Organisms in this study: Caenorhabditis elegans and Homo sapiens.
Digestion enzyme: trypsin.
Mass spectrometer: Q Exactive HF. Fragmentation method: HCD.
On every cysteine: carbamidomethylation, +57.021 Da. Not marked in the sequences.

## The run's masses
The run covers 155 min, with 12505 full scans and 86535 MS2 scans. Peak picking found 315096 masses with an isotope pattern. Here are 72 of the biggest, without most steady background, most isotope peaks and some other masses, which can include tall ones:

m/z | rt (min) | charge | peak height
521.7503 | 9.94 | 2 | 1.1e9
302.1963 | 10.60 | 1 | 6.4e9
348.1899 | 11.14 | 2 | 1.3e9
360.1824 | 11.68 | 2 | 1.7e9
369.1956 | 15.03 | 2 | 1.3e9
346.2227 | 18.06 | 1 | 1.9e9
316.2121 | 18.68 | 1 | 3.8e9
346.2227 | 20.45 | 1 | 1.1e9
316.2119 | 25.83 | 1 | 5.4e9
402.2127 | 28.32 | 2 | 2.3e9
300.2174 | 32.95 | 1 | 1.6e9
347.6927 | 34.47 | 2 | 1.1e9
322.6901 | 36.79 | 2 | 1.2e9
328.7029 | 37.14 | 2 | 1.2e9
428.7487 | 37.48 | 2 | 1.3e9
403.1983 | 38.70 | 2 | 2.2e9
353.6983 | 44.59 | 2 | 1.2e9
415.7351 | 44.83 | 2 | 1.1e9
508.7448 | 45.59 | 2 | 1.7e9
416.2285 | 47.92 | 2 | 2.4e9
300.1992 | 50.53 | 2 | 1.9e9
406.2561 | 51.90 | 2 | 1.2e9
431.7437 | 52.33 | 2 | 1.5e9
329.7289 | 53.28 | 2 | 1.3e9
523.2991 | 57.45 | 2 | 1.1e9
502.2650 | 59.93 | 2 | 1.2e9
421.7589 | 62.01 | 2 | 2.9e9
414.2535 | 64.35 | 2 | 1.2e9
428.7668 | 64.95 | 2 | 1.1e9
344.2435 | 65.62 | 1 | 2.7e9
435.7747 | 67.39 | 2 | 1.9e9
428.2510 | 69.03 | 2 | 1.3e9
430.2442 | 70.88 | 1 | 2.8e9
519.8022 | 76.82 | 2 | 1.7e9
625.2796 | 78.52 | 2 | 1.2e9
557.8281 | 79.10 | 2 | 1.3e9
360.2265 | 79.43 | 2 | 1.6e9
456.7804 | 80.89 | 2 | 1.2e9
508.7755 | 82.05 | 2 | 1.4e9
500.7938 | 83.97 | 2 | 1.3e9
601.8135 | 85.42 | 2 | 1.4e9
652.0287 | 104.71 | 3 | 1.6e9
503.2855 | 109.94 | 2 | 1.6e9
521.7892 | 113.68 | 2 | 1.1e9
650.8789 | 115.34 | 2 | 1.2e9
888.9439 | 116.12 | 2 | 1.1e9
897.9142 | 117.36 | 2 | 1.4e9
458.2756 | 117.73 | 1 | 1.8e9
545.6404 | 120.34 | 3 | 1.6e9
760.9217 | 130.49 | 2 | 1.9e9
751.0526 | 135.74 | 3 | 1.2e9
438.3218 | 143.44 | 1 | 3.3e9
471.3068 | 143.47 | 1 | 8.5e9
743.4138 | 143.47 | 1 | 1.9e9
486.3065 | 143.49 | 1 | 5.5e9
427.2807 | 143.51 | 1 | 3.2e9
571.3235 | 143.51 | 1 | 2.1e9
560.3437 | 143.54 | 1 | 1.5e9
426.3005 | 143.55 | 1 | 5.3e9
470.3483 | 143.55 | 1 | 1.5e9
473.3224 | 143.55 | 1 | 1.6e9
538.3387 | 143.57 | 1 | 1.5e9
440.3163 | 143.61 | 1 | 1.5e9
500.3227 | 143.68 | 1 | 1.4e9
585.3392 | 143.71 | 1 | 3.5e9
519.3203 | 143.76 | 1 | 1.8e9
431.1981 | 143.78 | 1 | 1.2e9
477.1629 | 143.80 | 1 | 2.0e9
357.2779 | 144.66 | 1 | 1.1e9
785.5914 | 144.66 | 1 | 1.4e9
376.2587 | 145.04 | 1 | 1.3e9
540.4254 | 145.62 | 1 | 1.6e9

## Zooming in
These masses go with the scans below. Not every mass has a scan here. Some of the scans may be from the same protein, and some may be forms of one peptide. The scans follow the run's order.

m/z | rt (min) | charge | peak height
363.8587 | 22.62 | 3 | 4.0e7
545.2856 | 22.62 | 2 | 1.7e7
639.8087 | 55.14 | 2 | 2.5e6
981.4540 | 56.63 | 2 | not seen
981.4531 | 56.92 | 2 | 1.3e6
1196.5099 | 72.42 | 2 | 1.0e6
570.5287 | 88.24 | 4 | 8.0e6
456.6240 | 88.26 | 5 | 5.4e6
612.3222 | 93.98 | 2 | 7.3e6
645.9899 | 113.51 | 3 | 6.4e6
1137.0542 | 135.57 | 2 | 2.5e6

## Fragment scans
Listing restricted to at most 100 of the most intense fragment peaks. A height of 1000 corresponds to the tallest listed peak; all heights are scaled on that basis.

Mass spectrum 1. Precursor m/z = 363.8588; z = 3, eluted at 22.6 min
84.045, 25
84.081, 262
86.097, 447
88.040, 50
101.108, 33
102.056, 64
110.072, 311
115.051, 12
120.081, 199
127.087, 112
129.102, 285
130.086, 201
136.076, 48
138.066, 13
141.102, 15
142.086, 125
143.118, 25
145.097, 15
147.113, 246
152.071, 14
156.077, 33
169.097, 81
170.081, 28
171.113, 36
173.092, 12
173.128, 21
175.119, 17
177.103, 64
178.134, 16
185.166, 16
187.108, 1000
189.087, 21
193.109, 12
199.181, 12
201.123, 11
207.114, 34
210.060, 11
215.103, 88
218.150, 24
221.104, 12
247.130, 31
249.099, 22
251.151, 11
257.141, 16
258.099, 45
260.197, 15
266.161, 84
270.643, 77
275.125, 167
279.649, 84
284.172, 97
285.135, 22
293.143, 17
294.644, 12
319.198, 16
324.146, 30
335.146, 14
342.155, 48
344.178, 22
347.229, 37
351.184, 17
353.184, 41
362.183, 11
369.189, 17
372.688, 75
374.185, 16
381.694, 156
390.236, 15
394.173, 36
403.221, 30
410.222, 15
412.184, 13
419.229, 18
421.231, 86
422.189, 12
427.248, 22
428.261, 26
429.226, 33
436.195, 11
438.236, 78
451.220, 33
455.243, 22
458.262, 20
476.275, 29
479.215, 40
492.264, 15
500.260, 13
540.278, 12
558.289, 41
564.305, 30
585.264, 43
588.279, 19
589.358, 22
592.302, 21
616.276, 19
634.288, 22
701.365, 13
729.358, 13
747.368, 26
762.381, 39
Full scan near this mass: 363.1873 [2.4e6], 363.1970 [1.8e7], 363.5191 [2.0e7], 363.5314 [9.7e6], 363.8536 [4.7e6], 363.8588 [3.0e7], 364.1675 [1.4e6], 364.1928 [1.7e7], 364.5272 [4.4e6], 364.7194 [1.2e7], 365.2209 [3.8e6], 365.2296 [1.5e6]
Peak labels: 147.113 [y1], 284.172 [y2], 421.231 [y3], 558.289 [y4], 279.649 [y4++], 353.184 [y5++], 762.381 [y6], 381.694 [y6++], 438.236 [y7++], 215.103 [b2], 129.102 [y1-H2O], 130.086 [y1-NH3], 266.161 [y2-H2O], 403.221 [y3-H2O], 540.278 [y4-H2O], 88.040 [a1], 187.108 [a2], 143.118 [int(LG-CO)], 171.113 [int(LG)], 247.130 [int(HH-CO)], 257.141 [int(FH-CO)], 275.125 [int(HH)], 285.135 [int(FH)], 342.155 [int(GFH)], 412.184 [int(HHH)], 455.243 [int(LGFH)], 479.215 [int(GFHH)], 84.081 [immonium K-NH3], 86.097 [immonium L/I], 101.108 [immonium K], 110.072 [immonium H], 120.081 [immonium F]
Top candidate: DVLGFHHHK - very strong
Source protein: DUF1080 domain-containing protein (pqn-52, G4SL51)

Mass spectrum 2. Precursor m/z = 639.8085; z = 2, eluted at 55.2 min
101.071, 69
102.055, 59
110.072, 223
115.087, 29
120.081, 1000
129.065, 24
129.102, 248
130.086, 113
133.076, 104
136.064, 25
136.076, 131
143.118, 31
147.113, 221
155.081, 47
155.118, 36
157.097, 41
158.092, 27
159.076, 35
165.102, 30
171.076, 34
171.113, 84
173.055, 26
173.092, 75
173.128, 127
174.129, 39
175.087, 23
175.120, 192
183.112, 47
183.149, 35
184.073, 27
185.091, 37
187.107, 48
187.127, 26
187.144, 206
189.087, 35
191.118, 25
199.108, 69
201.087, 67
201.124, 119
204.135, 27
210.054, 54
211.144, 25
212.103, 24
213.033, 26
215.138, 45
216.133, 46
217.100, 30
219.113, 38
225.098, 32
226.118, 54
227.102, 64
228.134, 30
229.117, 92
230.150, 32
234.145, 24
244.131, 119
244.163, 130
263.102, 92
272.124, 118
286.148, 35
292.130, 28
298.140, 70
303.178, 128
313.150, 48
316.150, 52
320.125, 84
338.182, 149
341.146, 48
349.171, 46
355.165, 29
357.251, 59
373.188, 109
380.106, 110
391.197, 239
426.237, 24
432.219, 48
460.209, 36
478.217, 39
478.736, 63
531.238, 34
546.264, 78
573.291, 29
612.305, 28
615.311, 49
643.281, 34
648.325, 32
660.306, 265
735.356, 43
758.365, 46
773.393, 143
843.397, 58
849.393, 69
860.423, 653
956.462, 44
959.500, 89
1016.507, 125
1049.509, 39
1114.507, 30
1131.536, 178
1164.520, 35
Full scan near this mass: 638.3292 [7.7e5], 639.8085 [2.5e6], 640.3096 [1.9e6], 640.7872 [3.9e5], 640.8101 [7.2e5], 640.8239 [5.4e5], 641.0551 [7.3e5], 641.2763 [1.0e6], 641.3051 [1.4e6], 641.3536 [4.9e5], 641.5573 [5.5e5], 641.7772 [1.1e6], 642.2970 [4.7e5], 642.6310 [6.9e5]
Peak labels: 175.120 [y1], 303.178 [y2], 432.219 [y3], 546.264 [y4], 660.306 [y5], 773.393 [y6], 860.423 [y7], 959.500 [y8], 1016.507 [y9], 1131.536 [y10], 263.102 [b2], 320.125 [b3], 158.092 [y1-NH3], 286.148 [y2-NH3], 643.281 [y5-NH3], 843.397 [y7-NH3], 1114.507 [y10-NH3], 292.130 [a3], 226.118 [int(GVS-H2O)], 244.131 [int(GVS)], 272.124 [int(N(deam)GV)], 101.071 [immonium Q], 102.055 [immonium E], 120.081 [immonium F]
Top candidate: FN(deam)GVSINNEQR - very strong
Source protein: DUF1080 domain-containing protein (pqn-52, G4SL51)

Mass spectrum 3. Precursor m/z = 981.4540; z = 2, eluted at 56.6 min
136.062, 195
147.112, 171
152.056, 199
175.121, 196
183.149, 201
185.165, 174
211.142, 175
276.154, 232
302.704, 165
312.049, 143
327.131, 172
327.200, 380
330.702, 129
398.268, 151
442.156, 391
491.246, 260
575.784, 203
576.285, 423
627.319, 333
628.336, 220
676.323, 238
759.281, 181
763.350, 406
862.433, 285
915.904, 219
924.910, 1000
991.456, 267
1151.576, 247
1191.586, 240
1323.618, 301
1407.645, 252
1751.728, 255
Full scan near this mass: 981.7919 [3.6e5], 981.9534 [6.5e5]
Peak labels: 147.112 [y1], 276.154 [y2], 491.246 [y4], 676.323 [y6], 763.350 [y7], 862.433 [y8], 991.456 [y9], 1191.586 [y11], 1407.645 [y13], 1751.728 [y17], 924.910 [y18++], 211.142 [b2], 915.904 [y18-H2O++], 183.149 [a2], 327.131 [int(PGGD)], 442.156 [int(PGGDD)]
Top candidate: IPGGDDSETVEVSGQSQEK - very strong
Source protein: DUF1080 domain-containing protein (pqn-52, G4SL51)

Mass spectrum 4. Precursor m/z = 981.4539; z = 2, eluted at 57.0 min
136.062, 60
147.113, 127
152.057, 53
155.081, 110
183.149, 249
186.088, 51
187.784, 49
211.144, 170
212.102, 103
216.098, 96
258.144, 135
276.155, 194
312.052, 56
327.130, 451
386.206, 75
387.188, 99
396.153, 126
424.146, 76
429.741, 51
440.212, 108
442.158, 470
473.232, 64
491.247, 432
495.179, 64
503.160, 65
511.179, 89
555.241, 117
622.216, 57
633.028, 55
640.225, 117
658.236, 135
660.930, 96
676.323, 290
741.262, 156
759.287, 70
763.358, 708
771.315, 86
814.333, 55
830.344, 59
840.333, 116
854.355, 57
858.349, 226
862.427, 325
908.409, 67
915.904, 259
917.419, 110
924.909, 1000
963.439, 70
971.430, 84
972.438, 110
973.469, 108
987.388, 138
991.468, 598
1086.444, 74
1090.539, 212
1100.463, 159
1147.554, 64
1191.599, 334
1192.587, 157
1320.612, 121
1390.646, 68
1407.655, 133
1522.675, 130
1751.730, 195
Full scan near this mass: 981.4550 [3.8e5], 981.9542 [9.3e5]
The same precursor as scan 3 and at about the same time. Shared peaks include scan 3's y4, y6, y7, y8, y9, y11, y13 and y18++.
Peak labels: 147.113 [y1], 276.155 [y2], 491.247 [y4], 676.323 [y6], 763.358 [y7], 862.427 [y8], 991.468 [y9], 1090.539 [y10], 1191.599 [y11], 1320.612 [y12], 1407.655 [y13], 1522.675 [y14], 924.909 [y18++], 211.144 [b2], 440.212 [b5], 555.241 [b6], 771.315 [b8], 971.430 [b10], 1100.463 [b11], 258.144 [y2-H2O], 386.206 [y3-H2O], 387.188 [y3-NH3], 473.232 [y4-H2O], 973.469 [y9-H2O], 1390.646 [y13-NH3], 915.904 [y18-H2O++], 854.355 [b9-H2O], 183.149 [a2], 972.438 [precursor-H2O++], 155.081 [int(PG)], 186.088 [int(GQ)], 212.102 [int(PGG)], 216.098 [int(QS)], 327.130 [int(PGGD)], 442.158 [int(PGGDD)]
Top candidate: IPGGDDSETVEVSGQSQEK - very strong
Source protein: DUF1080 domain-containing protein (pqn-52, G4SL51)

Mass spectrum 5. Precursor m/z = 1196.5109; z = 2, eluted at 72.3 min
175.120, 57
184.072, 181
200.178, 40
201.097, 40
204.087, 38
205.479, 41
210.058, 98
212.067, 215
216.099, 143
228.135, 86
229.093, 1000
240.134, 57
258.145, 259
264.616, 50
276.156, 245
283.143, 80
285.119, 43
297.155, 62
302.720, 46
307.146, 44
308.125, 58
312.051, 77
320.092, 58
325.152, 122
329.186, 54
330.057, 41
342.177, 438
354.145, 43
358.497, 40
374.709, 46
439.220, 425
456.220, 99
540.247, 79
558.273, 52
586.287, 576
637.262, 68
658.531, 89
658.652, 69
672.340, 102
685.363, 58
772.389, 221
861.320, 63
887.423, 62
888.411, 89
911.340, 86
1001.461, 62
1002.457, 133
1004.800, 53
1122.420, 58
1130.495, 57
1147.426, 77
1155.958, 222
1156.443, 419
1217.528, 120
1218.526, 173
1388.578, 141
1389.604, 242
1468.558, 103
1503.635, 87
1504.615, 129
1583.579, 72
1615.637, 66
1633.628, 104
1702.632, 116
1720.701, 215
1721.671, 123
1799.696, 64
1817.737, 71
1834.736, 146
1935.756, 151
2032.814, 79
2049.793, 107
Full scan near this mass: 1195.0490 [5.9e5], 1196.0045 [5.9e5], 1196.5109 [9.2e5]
Peak labels: 276.156 [y2], 439.220 [y3], 586.287 [y4], 685.363 [y5], 772.389 [y6], 887.423 [y7], 1001.461 [y8], 1130.495 [y9], 1217.528 [y10], 1389.604 [y12], 1504.615 [y13], 1633.628 [y14], 1720.701 [y15], 1834.736 [y16], 1935.756 [y17], 2049.793 [y18], 229.093 [b2], 342.177 [b3], 456.220 [b4], 258.145 [y2-H2O], 1615.637 [y14-H2O], 2032.814 [y18-NH3], 212.067 [b2-NH3], 325.152 [b3-NH3], 540.247 [b5-NH3], 1156.443 [b11-H2O], 201.097 [a2], 216.099 [int(NT)], 228.135 [int(NL)], 1002.457 [y8 M+1], 1218.526 [y10 M+1]
Top candidate: NNLNTNSEDGN(deam)SENDSVFYEK picked at isotope +1 - strong
Source protein: DUF1080 domain-containing protein (pqn-52, G4SL51)

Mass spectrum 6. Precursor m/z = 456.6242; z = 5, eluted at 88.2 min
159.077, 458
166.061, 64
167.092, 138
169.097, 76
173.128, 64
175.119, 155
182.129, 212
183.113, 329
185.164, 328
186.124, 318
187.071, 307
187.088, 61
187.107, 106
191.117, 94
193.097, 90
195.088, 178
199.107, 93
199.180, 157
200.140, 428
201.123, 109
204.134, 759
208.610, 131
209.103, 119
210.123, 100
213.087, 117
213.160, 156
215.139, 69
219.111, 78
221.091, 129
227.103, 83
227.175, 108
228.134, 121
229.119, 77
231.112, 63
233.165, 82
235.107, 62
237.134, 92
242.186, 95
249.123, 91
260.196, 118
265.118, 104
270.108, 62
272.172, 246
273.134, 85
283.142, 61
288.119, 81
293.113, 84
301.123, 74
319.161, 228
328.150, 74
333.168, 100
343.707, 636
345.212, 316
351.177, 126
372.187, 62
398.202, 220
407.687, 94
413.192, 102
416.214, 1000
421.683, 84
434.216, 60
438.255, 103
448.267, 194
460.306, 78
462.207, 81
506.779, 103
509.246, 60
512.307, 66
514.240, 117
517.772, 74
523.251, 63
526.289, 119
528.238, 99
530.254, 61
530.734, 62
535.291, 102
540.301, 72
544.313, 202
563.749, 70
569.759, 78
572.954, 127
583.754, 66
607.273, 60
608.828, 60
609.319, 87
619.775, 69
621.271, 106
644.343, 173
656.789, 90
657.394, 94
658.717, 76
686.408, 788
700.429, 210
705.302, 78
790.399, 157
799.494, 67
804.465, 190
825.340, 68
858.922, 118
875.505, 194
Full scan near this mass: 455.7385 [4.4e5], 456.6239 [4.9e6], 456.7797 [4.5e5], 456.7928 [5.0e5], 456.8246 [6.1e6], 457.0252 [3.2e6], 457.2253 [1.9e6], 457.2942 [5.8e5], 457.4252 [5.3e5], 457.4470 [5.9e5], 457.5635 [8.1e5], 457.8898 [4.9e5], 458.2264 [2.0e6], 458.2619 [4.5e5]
Peak labels: 204.134 [y2], 319.161 [y3], 416.214 [y4], 208.610 [y4++], 544.313 [y5], 657.394 [y6], 804.465 [y7], 875.505 [y8], 438.255 [y8++], 506.779 [y9++], 535.291 [y10++], 608.828 [y11++], 644.343 [y12++], 790.399 [y14++], 858.922 [y15++], 572.954 [y15+++], 221.091 [b2], 186.124 [y2-H2O], 187.107 [y2-NH3], 398.202 [y4-H2O], 526.289 [y5-H2O], 193.097 [a2], 270.108 [int(PDG)], 351.177 [int(NVH)], 413.192 [int(AFGH)], 514.240 [int(NVHY)]
Top candidate: YGENVHYEAFGHAFIKPDGK - very strong
Source protein: DUF1080 domain-containing protein (pqn-52, G4SL51)

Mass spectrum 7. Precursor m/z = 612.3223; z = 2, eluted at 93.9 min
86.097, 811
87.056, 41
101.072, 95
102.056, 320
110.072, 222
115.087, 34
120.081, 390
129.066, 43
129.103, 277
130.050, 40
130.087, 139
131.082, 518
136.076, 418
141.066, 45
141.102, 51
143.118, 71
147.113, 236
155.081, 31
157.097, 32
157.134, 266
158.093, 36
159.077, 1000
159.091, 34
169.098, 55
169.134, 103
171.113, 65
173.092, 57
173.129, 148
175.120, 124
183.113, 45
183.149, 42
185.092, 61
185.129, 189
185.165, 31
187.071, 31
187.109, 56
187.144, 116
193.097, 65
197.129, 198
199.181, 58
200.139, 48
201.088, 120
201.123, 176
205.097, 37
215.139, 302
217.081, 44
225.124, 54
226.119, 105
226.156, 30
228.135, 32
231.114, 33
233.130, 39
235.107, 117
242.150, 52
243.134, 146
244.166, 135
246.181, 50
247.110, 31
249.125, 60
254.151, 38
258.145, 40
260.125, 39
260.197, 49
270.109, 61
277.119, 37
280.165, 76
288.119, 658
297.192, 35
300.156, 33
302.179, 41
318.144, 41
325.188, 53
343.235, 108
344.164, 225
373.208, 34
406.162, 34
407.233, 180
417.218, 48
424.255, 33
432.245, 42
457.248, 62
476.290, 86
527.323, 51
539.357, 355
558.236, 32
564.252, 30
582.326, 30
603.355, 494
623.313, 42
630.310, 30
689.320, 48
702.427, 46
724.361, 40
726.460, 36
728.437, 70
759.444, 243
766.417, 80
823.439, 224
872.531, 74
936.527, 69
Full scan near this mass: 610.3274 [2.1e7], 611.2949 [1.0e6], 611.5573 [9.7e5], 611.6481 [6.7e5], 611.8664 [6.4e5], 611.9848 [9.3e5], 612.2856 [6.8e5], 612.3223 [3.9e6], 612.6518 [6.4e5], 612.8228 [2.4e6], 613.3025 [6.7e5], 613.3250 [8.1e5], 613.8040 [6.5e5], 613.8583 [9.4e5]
Peak labels: 147.113 [y1], 260.197 [y2], 407.233 [y3], 603.355 [y5], 302.179 [y5++], 766.417 [y6], 823.439 [y7], 936.527 [y8], 159.077 [b2], 288.119 [b3], 129.103 [y1-H2O], 130.087 [y1-NH3], 343.235 [y3-CH4SO], 539.357 [y5-CH4SO], 759.444 [y7-CH4SO], 872.531 [y8-CH4SO], 141.066 [b2-H2O], 270.109 [b3-H2O], 131.082 [a2], 260.125 [a3], 143.118 [int(IG-CO)], 169.134 [int(PV-CO)], 171.113 [int(IG)], 173.092 [int(AE-CO)], 197.129 [int(PV)], 201.088 [int(AE)], 215.139 [int(EI-CO)], 225.124 [int(EI-H2O)], 243.134 [int(EI)], 247.110 [int(VM(ox))], 300.156 [int(EIG)], 318.144 [int(GYP)], 344.164 [int(PVM(ox))], 457.248 [int(PVM(ox)L)], 86.097 [immonium L/I], 102.056 [immonium E], 136.076 [immonium Y]
Top candidate: SAEIGYPVM(ox)LK - very strong
Source protein: Methylcrotonoyl-CoA carboxylase subunit alpha, mitochondrial (mccc-1, O45430)

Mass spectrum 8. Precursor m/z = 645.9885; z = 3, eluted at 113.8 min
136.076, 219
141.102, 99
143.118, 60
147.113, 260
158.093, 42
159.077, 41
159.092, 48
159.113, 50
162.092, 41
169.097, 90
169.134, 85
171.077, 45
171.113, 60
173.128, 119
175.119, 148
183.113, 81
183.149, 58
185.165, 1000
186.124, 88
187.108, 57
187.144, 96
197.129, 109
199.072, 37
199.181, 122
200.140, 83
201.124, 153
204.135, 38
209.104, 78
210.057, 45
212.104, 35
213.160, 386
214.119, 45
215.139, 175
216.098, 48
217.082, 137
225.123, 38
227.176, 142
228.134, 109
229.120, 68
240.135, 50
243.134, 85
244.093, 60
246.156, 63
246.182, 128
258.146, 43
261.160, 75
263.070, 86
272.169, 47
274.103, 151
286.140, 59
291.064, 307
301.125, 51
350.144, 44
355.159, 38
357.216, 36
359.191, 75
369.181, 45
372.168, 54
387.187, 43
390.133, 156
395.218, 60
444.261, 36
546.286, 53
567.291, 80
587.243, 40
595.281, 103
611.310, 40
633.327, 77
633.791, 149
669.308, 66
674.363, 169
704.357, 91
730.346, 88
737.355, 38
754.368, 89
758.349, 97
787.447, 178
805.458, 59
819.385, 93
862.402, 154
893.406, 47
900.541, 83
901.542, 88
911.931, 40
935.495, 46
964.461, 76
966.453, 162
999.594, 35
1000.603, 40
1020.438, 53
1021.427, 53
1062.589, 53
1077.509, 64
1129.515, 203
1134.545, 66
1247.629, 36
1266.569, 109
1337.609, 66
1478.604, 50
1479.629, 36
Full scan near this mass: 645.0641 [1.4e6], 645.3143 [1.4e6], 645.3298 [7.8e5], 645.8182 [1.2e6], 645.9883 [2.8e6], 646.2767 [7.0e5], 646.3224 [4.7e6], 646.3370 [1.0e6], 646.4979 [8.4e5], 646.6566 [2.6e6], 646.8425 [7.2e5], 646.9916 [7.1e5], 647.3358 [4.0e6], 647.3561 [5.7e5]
Peak labels: 147.113 [y1], 246.182 [y2], 546.286 [y5], 633.327 [y6], 704.357 [y7], 819.385 [y8], 966.453 [y9], 1129.515 [y10], 1266.569 [y11], 633.791 [y11++], 1337.609 [y12], 669.308 [y12++], 754.368 [y14++], 862.402 [y16++], 911.931 [y17++], 213.160 [b2], 357.216 [y3-H2O], 395.218 [b8-H2O++], 185.165 [a2], 216.098 [int(ASG)], 274.103 [int(TDG)], 286.140 [int(DGI)], 372.168 [int(AHY)], 387.187 [int(TDGI)], 136.076 [immonium Y]
Top candidate: IVTDGIAHYFDASGNEVK - very strong
Source protein: DUF1080 domain-containing protein (pqn-52, G4SL51)

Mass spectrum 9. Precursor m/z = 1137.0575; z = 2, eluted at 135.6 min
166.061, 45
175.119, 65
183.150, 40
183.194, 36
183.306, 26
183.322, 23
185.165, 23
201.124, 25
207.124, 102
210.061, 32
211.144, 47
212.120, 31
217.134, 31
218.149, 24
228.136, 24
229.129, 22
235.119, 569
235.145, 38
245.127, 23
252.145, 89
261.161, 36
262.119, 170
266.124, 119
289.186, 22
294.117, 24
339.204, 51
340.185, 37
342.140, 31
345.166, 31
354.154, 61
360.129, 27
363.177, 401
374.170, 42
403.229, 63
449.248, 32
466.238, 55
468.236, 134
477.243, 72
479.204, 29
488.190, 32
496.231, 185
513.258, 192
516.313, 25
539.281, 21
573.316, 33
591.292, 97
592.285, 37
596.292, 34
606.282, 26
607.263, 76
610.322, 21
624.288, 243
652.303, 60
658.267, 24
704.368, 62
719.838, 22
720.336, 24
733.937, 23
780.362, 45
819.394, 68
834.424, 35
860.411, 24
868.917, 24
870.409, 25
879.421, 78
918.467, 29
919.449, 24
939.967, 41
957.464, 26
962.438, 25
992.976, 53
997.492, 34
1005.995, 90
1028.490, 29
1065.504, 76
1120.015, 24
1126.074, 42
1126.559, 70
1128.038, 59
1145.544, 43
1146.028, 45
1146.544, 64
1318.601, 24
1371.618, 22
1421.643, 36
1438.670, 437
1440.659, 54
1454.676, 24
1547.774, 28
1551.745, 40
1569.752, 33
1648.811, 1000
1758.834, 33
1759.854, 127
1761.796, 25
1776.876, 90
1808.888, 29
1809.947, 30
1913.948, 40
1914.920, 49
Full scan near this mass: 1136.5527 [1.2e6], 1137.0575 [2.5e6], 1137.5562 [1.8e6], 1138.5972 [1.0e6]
Peak labels: 175.119 [y1], 466.238 [y3], 652.303 [y5], 780.362 [y6], 879.421 [y7], 1065.504 [y8], 1438.670 [y11], 719.838 [y11++], 1551.745 [y12], 1648.811 [y13], 1776.876 [y14], 1913.948 [y15], 957.464 [y15++], 1005.995 [y16++], 262.119 [b2], 496.231 [b4], 624.288 [b5], 834.424 [b7], 1421.643 [y11-NH3], 1758.834 [y14-H2O], 1759.854 [y14-NH3], 997.492 [y16-NH3++], 342.140 [b3-NH3], 479.204 [b4-NH3], 606.282 [b5-H2O], 607.263 [b5-NH3], 468.236 [a4], 596.292 [a5], 1128.038 [precursor-NH3++], 183.150 [int(PI-CO)], 207.124 [int(PH-CO)], 211.144 [int(PI)], 217.134 [int(PF-CO)], 228.136 [int(VQ)], 235.119 [int(PH)], 245.127 [int(PF)], 266.124 [int(HQ)], 339.204 [int(QPI)], 363.177 [int(PHQ)], 374.170 [int(PFE)], 573.316 [int(PHQPI)], 720.336 [y11++ M+1]
Top candidate: FNPHQPIPFEWVQGEQYR picked at isotope +1 - very strong
Source protein: DUF1080 domain-containing protein (pqn-52, G4SL51)

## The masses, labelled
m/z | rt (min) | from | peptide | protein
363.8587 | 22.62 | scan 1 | DVLGFHHHK | pqn-52
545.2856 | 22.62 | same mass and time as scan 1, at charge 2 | DVLGFHHHK | pqn-52
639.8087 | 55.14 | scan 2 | FN(deam)GVSINNEQR | pqn-52
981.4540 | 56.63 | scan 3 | IPGGDDSETVEVSGQSQEK | pqn-52
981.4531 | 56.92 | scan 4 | IPGGDDSETVEVSGQSQEK | pqn-52
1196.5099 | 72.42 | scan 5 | NNLNTNSEDGN(deam)SENDSVFYEK picked at isotope +1 | pqn-52
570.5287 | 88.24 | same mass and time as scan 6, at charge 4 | YGENVHYEAFGHAFIKPDGK | pqn-52
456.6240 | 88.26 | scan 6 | YGENVHYEAFGHAFIKPDGK | pqn-52
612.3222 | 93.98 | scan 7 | SAEIGYPVM(ox)LK | mccc-1
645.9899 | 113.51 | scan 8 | IVTDGIAHYFDASGNEVK | pqn-52
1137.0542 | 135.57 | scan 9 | FNPHQPIPFEWVQGEQYR picked at isotope +1 | pqn-52

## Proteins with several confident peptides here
- Scans 1, 2, 3, 4, 5, 6, 8 and 9: 7 peptides of DUF1080 domain-containing protein (pqn-52, G4SL51). These scans cover residues 99-118, 145-162, 165-173, 196-206, 374-394, 436-454 and 479-496 of its 544 residues.